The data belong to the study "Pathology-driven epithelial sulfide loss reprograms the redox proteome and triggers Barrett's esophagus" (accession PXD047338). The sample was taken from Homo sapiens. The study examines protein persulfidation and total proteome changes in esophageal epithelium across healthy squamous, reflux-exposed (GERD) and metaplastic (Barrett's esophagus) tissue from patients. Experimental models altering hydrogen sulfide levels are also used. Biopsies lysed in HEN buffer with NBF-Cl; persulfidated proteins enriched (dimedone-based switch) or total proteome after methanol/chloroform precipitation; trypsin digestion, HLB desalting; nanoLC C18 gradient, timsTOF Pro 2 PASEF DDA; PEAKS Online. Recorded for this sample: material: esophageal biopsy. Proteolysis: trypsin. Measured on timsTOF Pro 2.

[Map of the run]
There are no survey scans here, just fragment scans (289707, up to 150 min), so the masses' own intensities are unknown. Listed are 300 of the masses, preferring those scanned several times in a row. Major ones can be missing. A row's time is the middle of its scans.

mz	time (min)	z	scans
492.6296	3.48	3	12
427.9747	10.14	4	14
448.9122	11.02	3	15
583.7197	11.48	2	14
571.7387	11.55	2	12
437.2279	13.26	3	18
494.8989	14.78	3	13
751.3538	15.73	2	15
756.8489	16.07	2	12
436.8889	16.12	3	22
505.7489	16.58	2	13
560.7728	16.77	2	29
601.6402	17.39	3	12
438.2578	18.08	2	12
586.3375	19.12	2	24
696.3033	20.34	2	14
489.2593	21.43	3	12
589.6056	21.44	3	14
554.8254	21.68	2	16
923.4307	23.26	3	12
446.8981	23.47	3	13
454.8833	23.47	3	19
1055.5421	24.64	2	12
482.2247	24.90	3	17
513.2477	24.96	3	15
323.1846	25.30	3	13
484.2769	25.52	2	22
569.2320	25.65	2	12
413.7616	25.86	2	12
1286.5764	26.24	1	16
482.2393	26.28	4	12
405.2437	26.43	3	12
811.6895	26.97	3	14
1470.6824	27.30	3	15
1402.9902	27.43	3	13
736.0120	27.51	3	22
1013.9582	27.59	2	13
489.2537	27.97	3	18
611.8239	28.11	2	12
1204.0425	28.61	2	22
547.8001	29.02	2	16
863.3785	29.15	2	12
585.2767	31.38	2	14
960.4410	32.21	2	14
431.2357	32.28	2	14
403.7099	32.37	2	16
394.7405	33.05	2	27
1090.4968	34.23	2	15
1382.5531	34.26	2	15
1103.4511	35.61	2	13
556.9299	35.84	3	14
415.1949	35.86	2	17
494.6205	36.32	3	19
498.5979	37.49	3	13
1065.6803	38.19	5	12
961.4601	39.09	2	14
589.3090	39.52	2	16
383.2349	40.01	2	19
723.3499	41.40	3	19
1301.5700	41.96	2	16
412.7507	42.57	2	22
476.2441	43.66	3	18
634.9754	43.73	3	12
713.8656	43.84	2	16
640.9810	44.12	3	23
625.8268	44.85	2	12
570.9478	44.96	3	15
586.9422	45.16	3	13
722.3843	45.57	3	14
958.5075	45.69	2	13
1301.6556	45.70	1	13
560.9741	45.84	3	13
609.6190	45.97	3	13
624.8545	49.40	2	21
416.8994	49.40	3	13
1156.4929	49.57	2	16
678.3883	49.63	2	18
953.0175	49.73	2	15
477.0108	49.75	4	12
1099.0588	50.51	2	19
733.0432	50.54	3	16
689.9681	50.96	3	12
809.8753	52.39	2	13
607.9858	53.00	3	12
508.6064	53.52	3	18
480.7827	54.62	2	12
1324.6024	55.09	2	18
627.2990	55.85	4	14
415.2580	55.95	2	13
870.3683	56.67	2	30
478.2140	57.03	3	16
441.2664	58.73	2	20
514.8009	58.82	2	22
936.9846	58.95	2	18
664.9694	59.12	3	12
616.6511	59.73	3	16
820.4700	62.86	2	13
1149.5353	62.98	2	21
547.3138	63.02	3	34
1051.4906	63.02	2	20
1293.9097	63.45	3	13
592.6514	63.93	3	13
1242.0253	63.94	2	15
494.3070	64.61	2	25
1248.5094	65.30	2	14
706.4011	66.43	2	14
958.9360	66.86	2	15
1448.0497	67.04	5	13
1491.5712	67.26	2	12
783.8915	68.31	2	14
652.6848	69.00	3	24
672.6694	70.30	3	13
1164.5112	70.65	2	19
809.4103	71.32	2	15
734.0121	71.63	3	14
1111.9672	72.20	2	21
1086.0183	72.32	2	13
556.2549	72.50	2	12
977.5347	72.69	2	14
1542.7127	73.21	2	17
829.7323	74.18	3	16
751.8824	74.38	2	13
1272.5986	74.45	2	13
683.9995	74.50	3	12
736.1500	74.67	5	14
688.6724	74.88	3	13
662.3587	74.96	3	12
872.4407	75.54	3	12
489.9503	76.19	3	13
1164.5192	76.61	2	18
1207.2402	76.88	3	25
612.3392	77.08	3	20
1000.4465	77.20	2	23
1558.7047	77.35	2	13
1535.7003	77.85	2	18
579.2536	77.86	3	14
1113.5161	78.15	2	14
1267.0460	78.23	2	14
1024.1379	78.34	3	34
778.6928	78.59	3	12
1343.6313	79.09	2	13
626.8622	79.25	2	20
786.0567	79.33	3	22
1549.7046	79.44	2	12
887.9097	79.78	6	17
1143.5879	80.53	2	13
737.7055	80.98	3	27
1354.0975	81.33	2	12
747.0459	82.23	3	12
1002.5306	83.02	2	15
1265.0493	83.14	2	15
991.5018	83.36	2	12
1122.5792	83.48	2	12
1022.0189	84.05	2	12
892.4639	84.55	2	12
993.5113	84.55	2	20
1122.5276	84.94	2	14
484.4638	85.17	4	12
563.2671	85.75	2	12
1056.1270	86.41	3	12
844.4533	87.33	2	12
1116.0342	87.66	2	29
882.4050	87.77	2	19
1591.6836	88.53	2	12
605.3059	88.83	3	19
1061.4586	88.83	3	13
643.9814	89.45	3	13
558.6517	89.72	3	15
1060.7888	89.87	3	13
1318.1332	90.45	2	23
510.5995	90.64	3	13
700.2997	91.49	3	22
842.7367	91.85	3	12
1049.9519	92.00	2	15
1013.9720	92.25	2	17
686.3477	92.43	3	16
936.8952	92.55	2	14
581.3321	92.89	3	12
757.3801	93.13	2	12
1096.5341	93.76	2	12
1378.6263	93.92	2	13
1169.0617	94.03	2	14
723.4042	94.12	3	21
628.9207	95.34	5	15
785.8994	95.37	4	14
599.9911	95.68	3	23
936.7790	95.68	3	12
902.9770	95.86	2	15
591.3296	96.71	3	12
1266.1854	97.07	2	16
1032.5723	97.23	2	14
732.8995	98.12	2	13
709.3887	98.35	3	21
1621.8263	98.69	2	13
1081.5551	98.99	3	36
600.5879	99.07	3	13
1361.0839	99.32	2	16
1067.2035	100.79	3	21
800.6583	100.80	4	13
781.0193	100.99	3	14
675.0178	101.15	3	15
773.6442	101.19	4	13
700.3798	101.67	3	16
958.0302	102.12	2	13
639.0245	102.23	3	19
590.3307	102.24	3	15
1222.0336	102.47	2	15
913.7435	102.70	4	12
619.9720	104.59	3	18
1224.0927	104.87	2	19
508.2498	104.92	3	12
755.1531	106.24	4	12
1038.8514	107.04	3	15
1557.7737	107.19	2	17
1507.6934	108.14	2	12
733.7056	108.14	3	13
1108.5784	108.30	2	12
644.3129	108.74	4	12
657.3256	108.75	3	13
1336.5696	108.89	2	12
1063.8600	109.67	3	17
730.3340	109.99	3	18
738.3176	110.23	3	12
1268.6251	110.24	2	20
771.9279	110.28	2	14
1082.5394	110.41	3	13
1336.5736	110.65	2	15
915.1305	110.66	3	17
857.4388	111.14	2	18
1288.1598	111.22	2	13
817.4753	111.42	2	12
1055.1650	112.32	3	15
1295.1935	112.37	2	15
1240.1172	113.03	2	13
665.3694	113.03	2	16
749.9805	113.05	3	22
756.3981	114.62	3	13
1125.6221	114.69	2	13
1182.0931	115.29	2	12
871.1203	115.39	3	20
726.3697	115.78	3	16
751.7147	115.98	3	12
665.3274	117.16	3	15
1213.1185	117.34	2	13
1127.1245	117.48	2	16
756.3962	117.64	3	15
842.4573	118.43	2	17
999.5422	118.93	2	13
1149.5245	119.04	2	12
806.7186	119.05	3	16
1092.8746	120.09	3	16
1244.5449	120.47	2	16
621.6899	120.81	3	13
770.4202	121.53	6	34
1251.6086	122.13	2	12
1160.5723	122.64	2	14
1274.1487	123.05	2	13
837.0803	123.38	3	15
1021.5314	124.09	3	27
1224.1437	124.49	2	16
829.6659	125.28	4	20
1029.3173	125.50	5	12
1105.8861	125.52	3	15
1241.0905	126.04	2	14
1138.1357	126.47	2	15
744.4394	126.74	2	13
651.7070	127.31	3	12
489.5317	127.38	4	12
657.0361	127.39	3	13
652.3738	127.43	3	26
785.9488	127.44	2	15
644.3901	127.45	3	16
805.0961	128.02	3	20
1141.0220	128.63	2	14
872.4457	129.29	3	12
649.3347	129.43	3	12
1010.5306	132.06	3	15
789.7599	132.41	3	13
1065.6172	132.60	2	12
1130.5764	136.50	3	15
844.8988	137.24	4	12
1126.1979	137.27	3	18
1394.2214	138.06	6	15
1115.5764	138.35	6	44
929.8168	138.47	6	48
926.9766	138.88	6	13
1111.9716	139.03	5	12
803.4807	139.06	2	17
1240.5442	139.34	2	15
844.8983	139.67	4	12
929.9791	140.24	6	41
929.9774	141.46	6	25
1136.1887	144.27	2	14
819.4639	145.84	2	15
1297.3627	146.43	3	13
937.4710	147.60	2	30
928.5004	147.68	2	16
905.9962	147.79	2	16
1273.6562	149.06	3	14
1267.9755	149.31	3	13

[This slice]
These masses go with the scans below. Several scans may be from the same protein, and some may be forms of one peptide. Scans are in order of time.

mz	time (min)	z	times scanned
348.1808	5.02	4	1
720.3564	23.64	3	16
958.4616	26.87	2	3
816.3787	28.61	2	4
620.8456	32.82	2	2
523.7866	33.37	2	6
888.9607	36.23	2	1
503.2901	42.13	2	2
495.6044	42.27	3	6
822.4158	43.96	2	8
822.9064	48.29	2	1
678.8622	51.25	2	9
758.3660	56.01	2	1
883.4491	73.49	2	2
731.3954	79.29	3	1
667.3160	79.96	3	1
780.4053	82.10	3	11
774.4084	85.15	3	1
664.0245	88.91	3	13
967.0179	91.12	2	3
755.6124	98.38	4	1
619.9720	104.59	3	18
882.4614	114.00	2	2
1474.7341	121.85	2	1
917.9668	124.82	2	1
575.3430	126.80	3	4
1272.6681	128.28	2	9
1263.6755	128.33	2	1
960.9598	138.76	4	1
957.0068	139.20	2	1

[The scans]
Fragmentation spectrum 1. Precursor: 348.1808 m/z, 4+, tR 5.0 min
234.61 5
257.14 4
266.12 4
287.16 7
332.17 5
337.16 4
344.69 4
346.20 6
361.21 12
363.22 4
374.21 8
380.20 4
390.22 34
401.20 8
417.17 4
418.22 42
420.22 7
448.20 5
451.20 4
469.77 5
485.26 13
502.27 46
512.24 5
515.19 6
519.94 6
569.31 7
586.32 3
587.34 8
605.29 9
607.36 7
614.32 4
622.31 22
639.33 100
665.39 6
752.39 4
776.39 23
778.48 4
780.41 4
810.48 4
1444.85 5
Peptide candidates: {"RFGGPVHHQAQR": "probable"}
Peak annotations:
374.21  y3
390.22  a4
401.20  b4-NH3
418.22  b4
502.27  y4
622.31  y5-NH3
639.33  y5
776.39  y6

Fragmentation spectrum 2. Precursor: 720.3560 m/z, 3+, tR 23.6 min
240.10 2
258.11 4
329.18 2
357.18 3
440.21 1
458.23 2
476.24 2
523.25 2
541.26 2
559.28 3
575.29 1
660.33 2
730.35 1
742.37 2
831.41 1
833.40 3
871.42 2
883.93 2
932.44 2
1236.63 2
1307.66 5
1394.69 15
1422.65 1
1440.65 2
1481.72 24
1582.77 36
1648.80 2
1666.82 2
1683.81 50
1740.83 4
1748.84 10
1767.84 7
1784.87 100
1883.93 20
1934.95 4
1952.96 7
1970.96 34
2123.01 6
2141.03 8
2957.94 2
Peptide candidates: {"STSVTTTSSASVTTTSNASGRR": "probable"}
Peak annotations:
258.11  b3-H2O
357.18  b4-H2O
458.23  b5-H2O
476.24  b5
575.29  y11++
730.35  y7-NH3
831.41  y8-NH3
833.40  y17-H2O++
883.93  y18-H2O++
932.44  y9-NH3
1236.63  y12
1307.66  y13
1394.69  y14
1481.72  y15
1582.77  y16
1683.81  y17
1767.84  y18-NH3
1784.87  y18
1883.93  y19
1952.96  y20-H2O
1970.96  y20

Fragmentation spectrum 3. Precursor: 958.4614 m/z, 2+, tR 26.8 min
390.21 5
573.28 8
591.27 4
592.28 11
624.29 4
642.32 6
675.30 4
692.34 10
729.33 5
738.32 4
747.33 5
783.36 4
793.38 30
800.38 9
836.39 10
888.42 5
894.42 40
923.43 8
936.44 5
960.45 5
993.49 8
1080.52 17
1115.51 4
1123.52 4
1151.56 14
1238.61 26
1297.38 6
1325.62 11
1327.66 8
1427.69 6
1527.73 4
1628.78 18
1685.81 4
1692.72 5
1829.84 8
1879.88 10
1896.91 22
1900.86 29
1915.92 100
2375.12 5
Against scan 2, the neutral mass is about 243.14 Da lighter. Shifted by that mass: that scan's y12 to 993.49 (y10 here), y14 to 1151.56 (y12 here), y15 to 1238.61 (y13 here).
Peptide candidates: {"TSVTTTSSASVTTTSNASGR": "secure"}
Peak annotations:
390.21  y4
573.28  b6-H2O
675.30  y7-NH3
692.34  y7
793.38  y8
836.39  b9
894.42  y9
923.43  b10
993.49  y10
1080.52  y11
1151.56  y12
1238.61  y13
1325.62  b14
1527.73  y16
1628.78  y17
1915.92  precursor

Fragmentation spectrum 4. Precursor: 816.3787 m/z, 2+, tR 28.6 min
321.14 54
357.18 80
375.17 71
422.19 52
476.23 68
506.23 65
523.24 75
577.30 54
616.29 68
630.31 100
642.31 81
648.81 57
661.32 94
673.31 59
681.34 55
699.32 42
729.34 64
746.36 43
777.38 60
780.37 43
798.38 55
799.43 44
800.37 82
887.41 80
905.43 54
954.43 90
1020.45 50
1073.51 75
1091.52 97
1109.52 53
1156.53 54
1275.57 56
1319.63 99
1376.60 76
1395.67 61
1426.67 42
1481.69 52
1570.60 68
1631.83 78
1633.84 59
Relative to scan 2, the neutral mass is about 527.30 Da lighter. Recurring here: that scan's b5. Moved by the same mass: that scan's y13 to 780.37 (y8 here), y15 to 954.43 (y10 here), y17 to 1156.53 (y12 here).
Peptide candidates: {"STSVTTTSSASVTTTSN": "probable"}
Peak annotations:
321.14  y3
357.18  b4-H2O
422.19  y4
476.23  b5
523.24  y5
780.37  y8
954.43  y10
1091.52  b12-H2O
1109.52  b12
1156.53  y12
1481.69  b16-H2O

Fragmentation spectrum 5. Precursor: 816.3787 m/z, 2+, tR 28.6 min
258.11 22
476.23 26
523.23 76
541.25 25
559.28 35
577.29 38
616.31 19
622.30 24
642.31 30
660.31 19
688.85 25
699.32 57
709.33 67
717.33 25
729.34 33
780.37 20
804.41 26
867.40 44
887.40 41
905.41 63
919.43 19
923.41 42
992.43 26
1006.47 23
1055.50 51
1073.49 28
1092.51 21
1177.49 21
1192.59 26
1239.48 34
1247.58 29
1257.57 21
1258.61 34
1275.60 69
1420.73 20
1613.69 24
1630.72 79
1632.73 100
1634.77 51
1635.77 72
Same precursor as scan 4 and at about the same time. Shared peaks include that scan's b5, y5 and y8.
Peptide candidates: {"STSVTTTSSASVTTTSN": "secure"}
Peak annotations:
476.23  b5
523.23  y5
559.28  b6-H2O
577.29  b6
622.30  y6
660.31  b7-H2O
709.33  y7
780.37  y8
867.40  y9
905.41  b10-H2O
923.41  b10
992.43  b11-H2O
1055.50  y11
1257.57  y13

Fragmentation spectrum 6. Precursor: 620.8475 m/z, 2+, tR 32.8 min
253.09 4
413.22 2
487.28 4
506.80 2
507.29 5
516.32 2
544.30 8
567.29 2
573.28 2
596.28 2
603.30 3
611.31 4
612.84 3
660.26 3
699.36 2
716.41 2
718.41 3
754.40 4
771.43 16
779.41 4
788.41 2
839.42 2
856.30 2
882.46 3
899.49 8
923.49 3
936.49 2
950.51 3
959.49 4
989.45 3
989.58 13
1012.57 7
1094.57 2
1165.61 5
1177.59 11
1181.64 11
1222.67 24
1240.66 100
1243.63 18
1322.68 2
Peptide candidates: {"EVLQNLGPKDK": "secure"}
Peak annotations:
487.28  y4
544.30  y5
754.40  b7
771.43  y7
882.46  y8-NH3
899.49  y8
1012.57  y9
1094.57  b10

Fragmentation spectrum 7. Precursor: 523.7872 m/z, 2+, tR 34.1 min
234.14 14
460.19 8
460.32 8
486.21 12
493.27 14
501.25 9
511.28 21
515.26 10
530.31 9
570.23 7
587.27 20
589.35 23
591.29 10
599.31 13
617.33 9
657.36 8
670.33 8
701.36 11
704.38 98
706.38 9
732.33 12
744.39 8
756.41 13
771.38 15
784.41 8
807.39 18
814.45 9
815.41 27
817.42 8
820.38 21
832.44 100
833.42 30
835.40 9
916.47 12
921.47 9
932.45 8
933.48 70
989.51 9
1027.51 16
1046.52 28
Peptide candidates: {"LTQDEIISK": "secure"}
Peak annotations:
234.14  y2
486.21  internal QDEI
587.27  b5
589.35  y5
704.38  y6
815.41  y7-NH3
832.44  y7
916.47  y8-NH3
933.48  y8

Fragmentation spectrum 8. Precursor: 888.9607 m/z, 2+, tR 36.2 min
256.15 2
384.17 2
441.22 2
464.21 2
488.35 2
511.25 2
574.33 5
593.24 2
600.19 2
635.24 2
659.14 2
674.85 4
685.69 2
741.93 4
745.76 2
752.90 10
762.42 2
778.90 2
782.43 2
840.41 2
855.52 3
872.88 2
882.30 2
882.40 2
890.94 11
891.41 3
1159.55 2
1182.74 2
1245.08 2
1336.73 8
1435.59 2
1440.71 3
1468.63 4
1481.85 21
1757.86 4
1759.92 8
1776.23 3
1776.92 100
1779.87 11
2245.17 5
Peptide candidates: {"AGGSPAPGPETPAISPSKR": "uncertain"}
Peak annotations:
441.22  b6
574.33  y5
752.90  y15++
855.52  y8
1336.73  y13

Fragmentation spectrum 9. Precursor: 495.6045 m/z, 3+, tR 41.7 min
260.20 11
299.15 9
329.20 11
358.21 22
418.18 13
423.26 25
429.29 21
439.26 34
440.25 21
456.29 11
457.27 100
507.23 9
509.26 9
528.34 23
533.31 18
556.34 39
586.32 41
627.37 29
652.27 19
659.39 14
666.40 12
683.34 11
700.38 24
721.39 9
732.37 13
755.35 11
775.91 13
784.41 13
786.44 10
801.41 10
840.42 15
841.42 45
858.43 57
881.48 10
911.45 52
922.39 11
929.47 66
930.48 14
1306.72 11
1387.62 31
Peptide candidates: {"KTQVVAGTNYYIK": "secure"}
Peak annotations:
260.20  y2
358.21  b3
423.26  y3
439.26  b4-H2O
440.25  b4-NH3
457.27  b4
528.34  a5
556.34  b5
586.32  y4
627.37  b6
666.40  b7-H2O
683.34  y5-NH3
801.41  y6
840.42  y7-H2O
858.43  y7
881.48  b9-H2O
911.45  y8-H2O
929.47  y8

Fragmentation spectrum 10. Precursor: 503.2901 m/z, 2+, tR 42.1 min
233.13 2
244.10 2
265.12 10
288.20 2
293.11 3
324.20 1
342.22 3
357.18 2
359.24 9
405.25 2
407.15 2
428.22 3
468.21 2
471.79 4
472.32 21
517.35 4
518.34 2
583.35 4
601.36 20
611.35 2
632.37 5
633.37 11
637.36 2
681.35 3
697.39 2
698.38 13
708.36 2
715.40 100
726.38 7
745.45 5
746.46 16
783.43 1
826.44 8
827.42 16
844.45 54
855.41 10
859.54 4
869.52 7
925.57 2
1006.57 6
Peptide candidates: {"M[Oxidation]LLDIKTR": "probable"}
Peak annotations:
233.13  a2
517.35  y4
632.37  y5
745.45  y6

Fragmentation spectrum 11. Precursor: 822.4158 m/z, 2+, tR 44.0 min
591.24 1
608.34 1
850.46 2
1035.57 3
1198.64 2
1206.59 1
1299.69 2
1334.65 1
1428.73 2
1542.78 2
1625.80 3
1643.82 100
Peptide candidates: {"TNETYGKLEAVQYK": "probable"}
Peak annotations:
591.24  b5-H2O
608.34  y5
850.46  y7
1035.57  y9
1198.64  y10
1206.59  b11
1299.69  y11
1334.65  b12
1428.73  y12
1542.78  y13
1643.82  precursor

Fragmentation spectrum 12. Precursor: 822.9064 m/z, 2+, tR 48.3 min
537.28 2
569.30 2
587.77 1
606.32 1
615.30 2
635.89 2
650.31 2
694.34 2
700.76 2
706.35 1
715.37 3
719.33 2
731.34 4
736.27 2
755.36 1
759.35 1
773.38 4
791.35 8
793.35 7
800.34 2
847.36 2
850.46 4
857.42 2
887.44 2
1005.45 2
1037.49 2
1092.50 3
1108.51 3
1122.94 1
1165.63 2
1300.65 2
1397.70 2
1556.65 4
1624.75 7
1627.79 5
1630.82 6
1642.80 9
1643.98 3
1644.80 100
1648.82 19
Peptide candidates: none found

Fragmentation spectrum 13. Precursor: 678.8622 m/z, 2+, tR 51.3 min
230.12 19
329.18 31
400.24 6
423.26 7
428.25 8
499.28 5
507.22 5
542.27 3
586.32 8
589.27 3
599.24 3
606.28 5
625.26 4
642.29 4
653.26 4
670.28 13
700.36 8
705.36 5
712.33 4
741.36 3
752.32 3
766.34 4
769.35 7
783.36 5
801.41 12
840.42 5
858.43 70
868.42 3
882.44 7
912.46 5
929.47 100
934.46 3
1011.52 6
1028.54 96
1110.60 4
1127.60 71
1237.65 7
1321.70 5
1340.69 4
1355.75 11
Relative to scan 9, the neutral mass is about 128.08 Da lighter. Recurring here: that scan's y3, y4, y6, y7 and y8. Shifted by that mass: that scan's b6 to 499.28 (b5 here).
Peptide candidates: {"TQVVAGTNYYIK": "secure"}
Peak annotations:
230.12  b2
329.18  b3
423.26  y3
428.25  b4
499.28  b5
586.32  y4
700.36  y5
801.41  y6
840.42  y7-H2O
858.43  y7
929.47  y8
934.46  b9
1011.52  y9-NH3
1028.54  y9
1127.60  y10
1237.65  y11-H2O

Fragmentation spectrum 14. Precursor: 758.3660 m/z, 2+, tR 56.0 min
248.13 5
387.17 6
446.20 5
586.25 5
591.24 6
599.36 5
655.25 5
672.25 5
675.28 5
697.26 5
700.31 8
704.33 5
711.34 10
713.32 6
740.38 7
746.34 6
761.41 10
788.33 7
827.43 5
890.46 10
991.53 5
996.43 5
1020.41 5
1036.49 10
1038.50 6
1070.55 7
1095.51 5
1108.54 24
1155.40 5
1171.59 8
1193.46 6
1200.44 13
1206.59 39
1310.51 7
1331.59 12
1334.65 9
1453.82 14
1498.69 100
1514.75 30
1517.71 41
Compared with scan 11, the neutral mass is about 128.10 Da lighter. Recurring here: that scan's b11 and b12. Shifted by that mass: that scan's y10 to 1070.55 (y9 here), y11 to 1171.59 (y10 here).
Peptide candidates: {"TNETYGKLEAVQY": "probable"}
Peak annotations:
591.24  b5-H2O
890.46  y8-NH3
1036.49  b9
1070.55  y9
1171.59  y10
1206.59  b11
1334.65  b12

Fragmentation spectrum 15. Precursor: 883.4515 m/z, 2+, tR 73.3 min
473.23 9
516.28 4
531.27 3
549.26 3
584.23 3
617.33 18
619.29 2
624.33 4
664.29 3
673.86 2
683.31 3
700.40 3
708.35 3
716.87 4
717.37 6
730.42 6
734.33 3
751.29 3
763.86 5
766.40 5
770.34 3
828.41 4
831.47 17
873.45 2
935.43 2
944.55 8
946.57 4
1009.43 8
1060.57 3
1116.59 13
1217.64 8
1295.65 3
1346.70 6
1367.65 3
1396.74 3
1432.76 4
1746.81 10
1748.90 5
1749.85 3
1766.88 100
Peptide candidates: {"FSVSQTGDLTITNVQR": "secure"}
Peak annotations:
516.28  y4
549.26  b5
617.33  y5
708.35  y13-NH3++
716.87  y13++
717.37  y13++ 13C
730.42  y6
766.40  y14++
831.47  y7
935.43  b9
944.55  y8
1116.59  y10
1217.64  y11

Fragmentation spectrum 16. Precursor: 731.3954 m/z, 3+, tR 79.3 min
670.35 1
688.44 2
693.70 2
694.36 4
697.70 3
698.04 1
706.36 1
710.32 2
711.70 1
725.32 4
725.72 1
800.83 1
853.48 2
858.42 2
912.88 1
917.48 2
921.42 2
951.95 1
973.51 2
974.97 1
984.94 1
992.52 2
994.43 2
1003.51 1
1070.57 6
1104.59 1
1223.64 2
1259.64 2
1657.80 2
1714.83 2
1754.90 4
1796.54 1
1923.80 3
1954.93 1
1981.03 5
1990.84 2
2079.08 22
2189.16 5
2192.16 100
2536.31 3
Peptide candidates: {"IPGGLSEAKPATPEIQEIVDK": "probable"}
Peak annotations:
670.35  y12++
693.70  y20+++
725.72  precursor-NH3+++
853.48  b9
973.51  y8
1070.57  y9
1104.59  b12-H2O
1754.90  y16
2079.08  y20
2192.16  precursor

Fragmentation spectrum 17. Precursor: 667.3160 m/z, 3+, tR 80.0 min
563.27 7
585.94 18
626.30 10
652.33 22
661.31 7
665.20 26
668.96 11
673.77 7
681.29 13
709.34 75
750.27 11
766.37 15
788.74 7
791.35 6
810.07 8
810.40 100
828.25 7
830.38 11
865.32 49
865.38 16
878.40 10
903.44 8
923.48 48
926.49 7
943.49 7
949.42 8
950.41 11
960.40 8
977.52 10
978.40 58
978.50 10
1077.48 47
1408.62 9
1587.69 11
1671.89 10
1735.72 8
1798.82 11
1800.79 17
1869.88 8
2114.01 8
Peptide candidates: {"SLPGQNEDLVLTGYQVDK, carrying an aluminium ion in place of three protons (+23.958 Da) at an undetermined site": "uncertain"}
Peak annotations:
652.33  y5
661.31  precursor-H2O+++
665.20  internal PGQNED[Cation:Al]
709.34  y6
810.40  y7
865.32  b8
923.48  y8
950.41  a9
960.40  b9-H2O
978.40  b9
1077.48  b10

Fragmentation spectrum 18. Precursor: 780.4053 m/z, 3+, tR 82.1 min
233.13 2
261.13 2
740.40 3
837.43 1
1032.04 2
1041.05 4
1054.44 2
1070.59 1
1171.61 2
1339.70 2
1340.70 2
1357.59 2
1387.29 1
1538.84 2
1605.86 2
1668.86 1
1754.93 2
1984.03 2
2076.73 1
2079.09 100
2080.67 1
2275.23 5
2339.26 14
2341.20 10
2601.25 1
Against scan 16, this peptide measures about 147.03 Da heavier. The peaks in common include scan 16's y9, y16 and y20.
Peptide candidates: {"M[Oxidation]IPGGLSEAKPATPEIQEIVDK": "probable"}
Peak annotations:
233.13  a2
261.13  b2
1070.59  y9
1171.61  y10
1339.70  y12
1340.70  y12 13C
1538.84  y14
1754.93  y16
2079.09  y20

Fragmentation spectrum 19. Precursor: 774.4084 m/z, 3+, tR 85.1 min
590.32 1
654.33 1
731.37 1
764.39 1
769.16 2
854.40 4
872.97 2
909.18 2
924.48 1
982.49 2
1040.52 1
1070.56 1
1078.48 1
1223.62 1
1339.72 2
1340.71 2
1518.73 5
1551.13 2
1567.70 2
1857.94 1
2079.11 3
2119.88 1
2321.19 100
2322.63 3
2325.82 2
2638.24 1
Peptide candidates: {"MIP[Oxidation]GGLS[Dehydrated]EAKPATPEIQEIVDK": "outside chance", "M[Oxidation]IPGGLS[Dehydrated]EAKPATPEIQEIVDK": "outside chance", "M[Oxidation]IPGGLSE[Dehydrated]AKPATPEIQEIVDK": "outside chance"}
Too few site-determining ions to place the modification firmly.
Peak annotations, taking the likeliest candidate:
654.33  b7
854.40  b9
924.48  b18++
982.49  b10
1070.56  y9
1339.72  y12
2321.19  precursor

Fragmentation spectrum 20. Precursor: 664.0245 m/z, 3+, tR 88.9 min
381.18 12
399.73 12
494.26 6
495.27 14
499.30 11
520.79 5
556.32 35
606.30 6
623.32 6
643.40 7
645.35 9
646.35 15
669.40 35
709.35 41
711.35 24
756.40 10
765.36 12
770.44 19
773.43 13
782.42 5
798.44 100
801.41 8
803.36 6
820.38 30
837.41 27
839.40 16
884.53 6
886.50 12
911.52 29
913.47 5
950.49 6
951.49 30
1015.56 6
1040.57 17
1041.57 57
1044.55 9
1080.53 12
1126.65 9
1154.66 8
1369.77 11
Peptide candidates: {"RTLQGLEIELQSQLSM[Oxidation]K": "uncertain", "RTIQGLEIELQSQLSM[Oxidation]K": "uncertain"}
Leucine and isoleucine cannot be told apart here.
Peak annotations, taking the likeliest candidate:
381.18  y3
399.73  b7++
494.26  y4
499.30  b4
520.79  b9++
556.32  b5
645.35  y6-CH4SO
669.40  b6
709.35  y6
770.44  a7
798.44  b7
801.41  y14-H2O++
820.38  y7-NH3
837.41  y7
911.52  b8
913.47  b16-H2O++
950.49  y8
1040.57  b9

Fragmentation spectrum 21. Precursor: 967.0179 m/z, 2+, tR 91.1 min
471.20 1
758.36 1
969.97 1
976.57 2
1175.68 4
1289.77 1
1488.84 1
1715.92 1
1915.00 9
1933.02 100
Peptide candidates: {"ESEVAELTVLERPSFVK": "uncertain"}
Peak annotations:
758.36  b7
1175.68  y10
1488.84  y13
1933.02  precursor

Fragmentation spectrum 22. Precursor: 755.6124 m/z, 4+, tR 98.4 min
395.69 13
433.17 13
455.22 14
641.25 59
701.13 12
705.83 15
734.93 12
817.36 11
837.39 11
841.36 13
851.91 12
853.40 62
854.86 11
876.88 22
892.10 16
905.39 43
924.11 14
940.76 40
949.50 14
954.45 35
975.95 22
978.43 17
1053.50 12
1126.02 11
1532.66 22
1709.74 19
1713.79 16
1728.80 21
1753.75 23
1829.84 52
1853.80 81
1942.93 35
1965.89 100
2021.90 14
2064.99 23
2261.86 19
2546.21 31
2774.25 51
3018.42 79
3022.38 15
Peptide candidates: unknown

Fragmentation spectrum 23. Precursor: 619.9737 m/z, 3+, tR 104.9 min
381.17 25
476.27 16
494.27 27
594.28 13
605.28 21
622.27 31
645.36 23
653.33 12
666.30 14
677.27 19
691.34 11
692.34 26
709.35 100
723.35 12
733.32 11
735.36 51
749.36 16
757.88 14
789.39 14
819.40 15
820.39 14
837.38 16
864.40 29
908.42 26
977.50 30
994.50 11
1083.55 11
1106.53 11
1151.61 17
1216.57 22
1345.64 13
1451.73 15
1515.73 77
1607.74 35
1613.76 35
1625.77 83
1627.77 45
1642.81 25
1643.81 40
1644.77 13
Peptide candidates: {"TLQGLEIELQSQLSM[Oxidation]K, carrying an aluminium ion in place of three protons (+23.958 Da) at an undetermined site": "uncertain", "TIQGLEIELQSQLSM[Oxidation]K, carrying an aluminium ion in place of three protons (+23.958 Da) at an undetermined site": "uncertain"}
Leucine and isoleucine cannot be told apart here.
Peak annotations, taking the likeliest candidate:
381.17  y3
494.27  y4
605.28  y5-NH3
645.36  y6-CH4SO
691.34  y6-H2O
692.34  y6-NH3
709.35  y6
749.36  y13-H2O++
819.40  y7-H2O
820.39  y7-NH3
908.42  b8
1216.57  y10
1345.64  y11
1451.73  y13-CH4SO
1515.73  y13
1625.77  y14-H2O
1643.81  y14

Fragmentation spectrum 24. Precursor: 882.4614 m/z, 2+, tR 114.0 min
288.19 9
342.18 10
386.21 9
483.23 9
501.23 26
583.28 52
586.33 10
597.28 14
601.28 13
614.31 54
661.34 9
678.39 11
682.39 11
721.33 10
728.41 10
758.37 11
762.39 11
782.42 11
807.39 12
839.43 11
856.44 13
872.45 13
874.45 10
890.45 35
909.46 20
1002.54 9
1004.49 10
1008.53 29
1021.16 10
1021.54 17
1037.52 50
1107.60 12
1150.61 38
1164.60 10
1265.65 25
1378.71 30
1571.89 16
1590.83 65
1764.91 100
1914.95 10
Peptide candidates: {"SNALDIIFQTDLTGQK": "probable"}
Peak annotations:
483.23  b5-H2O
501.23  b5
597.28  b6-NH3
614.31  b6
661.34  y6
762.39  y7
856.44  b8-H2O
872.45  y8-H2O
874.45  b8
890.45  y8
1002.54  b9
1037.52  y9
1150.61  y10
1378.71  y12

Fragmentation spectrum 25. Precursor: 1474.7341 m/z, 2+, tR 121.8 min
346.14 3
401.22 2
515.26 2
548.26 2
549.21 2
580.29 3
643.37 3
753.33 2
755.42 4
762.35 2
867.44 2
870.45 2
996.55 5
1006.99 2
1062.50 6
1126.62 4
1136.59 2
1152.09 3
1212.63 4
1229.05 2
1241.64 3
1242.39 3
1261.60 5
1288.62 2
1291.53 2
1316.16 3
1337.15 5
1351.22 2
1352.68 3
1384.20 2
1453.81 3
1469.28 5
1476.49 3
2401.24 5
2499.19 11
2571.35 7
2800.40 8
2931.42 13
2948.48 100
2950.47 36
Peptide candidates: {"TLQGLEIELQSQLSM[Oxidation]KAGLENTVAETE": "uncertain"}
Peak annotations:
548.26  y5
755.42  b7
867.44  b8-NH3
1062.50  y10
1212.63  b11
1241.64  b23-H2O++
1453.81  b13
2401.24  b22
2571.35  b24
2948.48  precursor

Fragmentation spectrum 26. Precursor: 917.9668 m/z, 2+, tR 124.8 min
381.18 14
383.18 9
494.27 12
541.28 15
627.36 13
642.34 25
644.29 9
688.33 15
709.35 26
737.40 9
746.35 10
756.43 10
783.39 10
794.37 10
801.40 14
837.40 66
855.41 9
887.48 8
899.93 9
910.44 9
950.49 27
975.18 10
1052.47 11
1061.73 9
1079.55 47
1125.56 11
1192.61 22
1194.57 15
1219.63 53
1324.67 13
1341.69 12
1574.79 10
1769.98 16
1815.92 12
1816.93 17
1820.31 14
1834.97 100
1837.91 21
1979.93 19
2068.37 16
Peptide candidates: {"TLQ[Deamidated]GLEIELQSQLSM[Oxidation]K": "outside chance", "TIQ[Deamidated]GLEIELQSQLSM[Oxidation]K": "outside chance", "TLQGLEIELQSQLSM[Oxidation]K picked at isotope +1": "outside chance"}
Peak annotations, taking the likeliest candidate:
381.18  y3
494.27  y4
709.35  y6
756.43  b7
837.40  y7
950.49  y8
1079.55  y9
1192.61  y10
1324.67  b12-NH3
1341.69  b12

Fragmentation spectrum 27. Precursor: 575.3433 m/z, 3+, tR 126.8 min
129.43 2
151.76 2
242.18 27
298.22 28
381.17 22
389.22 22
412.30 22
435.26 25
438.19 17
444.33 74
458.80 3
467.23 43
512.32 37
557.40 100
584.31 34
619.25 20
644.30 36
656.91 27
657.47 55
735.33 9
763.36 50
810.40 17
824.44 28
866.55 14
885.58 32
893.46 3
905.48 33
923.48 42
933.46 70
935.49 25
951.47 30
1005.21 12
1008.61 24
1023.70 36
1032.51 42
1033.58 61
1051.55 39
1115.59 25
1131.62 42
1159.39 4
Peptide candidates: {"ELKVSVAGGTQPLLLAK": "uncertain"}
Peak annotations:
444.33  y4
557.40  y5
584.31  b12++
824.44  b9-NH3

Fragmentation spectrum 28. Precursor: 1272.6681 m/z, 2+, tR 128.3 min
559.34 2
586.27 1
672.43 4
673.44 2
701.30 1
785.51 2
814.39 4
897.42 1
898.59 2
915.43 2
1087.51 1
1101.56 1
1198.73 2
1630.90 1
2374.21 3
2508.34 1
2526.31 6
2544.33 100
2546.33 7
Peptide candidates: {"VATAQDDITGDGTTSNVLIIGELLK": "probable"}
Peak annotations:
559.34  y5
586.27  b6
672.43  y6
701.30  b7
785.51  y7
814.39  b8
897.42  b9-H2O
898.59  y8
915.43  b9
1087.51  b11
1101.56  y21++
1198.73  y11
2374.21  y23
2544.33  precursor

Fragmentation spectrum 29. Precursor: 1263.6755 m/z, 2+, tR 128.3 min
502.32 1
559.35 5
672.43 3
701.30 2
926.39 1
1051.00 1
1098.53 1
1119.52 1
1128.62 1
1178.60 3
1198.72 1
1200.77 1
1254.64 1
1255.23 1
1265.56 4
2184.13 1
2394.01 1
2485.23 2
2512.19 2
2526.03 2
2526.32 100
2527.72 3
Peptide candidates: {"VATAQDDITGD[Dehydrated]GTTSNVLIIGELLK": "outside chance", "VATAQDDITGDGT[Dehydrated]TSNVLIIGELLK": "outside chance", "VATAQDDITGDGTT[Dehydrated]SNVLIIGELLK": "outside chance", "VATAQDDIT[Dehydrated]GDGTTSNVLIIGELLK": "outside chance"}
Too few site-determining ions to place the modification firmly.
Peak annotations, taking the likeliest candidate:
502.32  y4
559.35  y5
672.43  y6
701.30  b7
1178.60  y23++
1198.72  y11
1254.64  precursor-H2O++
2184.13  y21
2526.32  precursor

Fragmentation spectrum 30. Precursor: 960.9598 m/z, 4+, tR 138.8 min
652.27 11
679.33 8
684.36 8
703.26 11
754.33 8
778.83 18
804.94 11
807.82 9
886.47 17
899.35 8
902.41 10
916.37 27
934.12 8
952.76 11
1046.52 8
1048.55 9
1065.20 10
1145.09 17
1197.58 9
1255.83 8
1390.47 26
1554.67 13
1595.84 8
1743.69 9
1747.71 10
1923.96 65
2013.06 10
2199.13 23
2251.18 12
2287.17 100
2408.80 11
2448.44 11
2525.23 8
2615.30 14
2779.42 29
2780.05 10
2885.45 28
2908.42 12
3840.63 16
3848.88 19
Peptide candidates: {"YM[Oxidation]NNITYYFDNVSSTELYSVDQELLKDYIKR": "uncertain"}
Peak annotations:
652.27  b5
899.35  b7-NH3
916.37  b7
1048.55  y17-NH3++
2287.17  y19
2615.30  y22
2908.42  y24-NH3

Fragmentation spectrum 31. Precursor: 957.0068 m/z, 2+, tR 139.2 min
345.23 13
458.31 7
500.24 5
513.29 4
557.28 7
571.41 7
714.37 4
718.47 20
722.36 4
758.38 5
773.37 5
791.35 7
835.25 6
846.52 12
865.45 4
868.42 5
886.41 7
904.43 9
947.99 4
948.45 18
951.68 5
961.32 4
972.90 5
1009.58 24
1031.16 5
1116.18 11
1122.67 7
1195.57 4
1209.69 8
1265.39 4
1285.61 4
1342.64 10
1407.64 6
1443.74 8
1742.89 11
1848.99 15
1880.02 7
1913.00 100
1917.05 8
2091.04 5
Peptide candidates: {"VAIDASM[Oxidation]SIYQFLIAVR": "secure"}
Peak annotations:
345.23  y3
458.31  y4
557.28  b6
718.47  y6
791.35  b8
846.52  y7
904.43  b9
947.99  precursor-H2O++
1009.58  y8
1122.67  y9
1195.57  b11
1209.69  y10
1342.64  b12
1443.74  y12
1742.89  y15

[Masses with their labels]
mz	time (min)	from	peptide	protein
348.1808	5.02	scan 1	RFGGPVHHQAQR	ELAVL1
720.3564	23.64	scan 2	STSVTTTSSASVTTTSNASGRR	KRT13 (or a close relative), a contaminant
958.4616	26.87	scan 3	TSVTTTSSASVTTTSNASGR	KRT13 (or a close relative), a contaminant
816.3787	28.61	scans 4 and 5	STSVTTTSSASVTTTSN	KRT13 (or a close relative), a contaminant
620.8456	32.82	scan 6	EVLQNLGPKDK	DPYSL3
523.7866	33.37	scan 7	LTQDEIISK	KLC1
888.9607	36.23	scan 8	AGGSPAPGPETPAISPSKR (uncertain)	DUT, if the peptide is right
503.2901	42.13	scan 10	M[Oxidation]LLDIKTR	KRT13 (or a close relative), a contaminant
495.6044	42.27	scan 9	KTQVVAGTNYYIK	CSTA
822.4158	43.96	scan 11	TNETYGKLEAVQYK	CSTA
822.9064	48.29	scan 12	unlabelled	-
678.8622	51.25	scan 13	TQVVAGTNYYIK	CSTA
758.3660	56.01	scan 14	TNETYGKLEAVQY	CSTA
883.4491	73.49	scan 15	FSVSQTGDLTITNVQR	ROBO1
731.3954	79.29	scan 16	IPGGLSEAKPATPEIQEIVDK	CSTA
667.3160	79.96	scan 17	SLPGQNEDLVLTGYQVDK + an aluminium ion in place of three protons (+23.958 Da) (site open) (only a guess)	CSTA, if the peptide is right
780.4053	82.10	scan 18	M[Oxidation]IPGGLSEAKPATPEIQEIVDK	CSTA
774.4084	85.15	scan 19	MIP[Oxidation]GGLS[Dehydrated]EAKPATPEIQEIVDK (only a guess)	CSTA, if the peptide is right
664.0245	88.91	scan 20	RTLQGLEIELQSQLSM[Oxidation]K (I or L uncertain)	KRT13 (or a close relative), a contaminant
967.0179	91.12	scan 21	ESEVAELTVLERPSFVK (uncertain)	ROBO1, if the peptide is right
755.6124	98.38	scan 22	unlabelled	-
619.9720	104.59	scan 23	TLQGLEIELQSQLSM[Oxidation]K with an aluminium ion in place of three protons (+23.958 Da); the site is not settled (I or L uncertain)	KRT13 (or a close relative), a contaminant
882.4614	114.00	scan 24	SNALDIIFQTDLTGQK	C1S
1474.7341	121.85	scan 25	TLQGLEIELQSQLSM[Oxidation]KAGLENTVAETE (uncertain)	KRT13 (or a close relative), a contaminant, if the peptide is right
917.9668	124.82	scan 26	TLQ[Deamidated]GLEIELQSQLSM[Oxidation]K (I or L uncertain)	KRT13 (or a close relative), a contaminant
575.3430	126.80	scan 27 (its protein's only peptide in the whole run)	ELKVSVAGGTQPLLLAK (uncertain)	ZFHX4, if the peptide is right (rests on one peptide)
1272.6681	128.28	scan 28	VATAQDDITGDGTTSNVLIIGELLK	CCT6A
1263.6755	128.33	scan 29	VATAQDDITGD[Dehydrated]GTTSNVLIIGELLK (only a guess)	CCT6A, if the peptide is right
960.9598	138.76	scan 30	YM[Oxidation]NNITYYFDNVSSTELYSVDQELLKDYIKR (uncertain)	LARP1, if the peptide is right
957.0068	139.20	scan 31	VAIDASM[Oxidation]SIYQFLIAVR	FEN1

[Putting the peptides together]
- Scans 2, 3, 4, 5, 10, 20, 23 and 26: 6 peptides of Keratin, type I cytoskeletal 13 (KRT13, P13646), a common contaminant. These scans cover residues 326-342, 390-397 and 430-451 of its 458 residues. 3 of the peptides could also come from a close relative. Scan 25 may belong here too.
- Scans 9, 11, 13, 14, 16 and 18: 6 peptides of Cystatin-A (CSTA, P01040). These scans cover residues 1-22 and 31-56 of its 98 residues. Scans 17 and 19 may belong here too.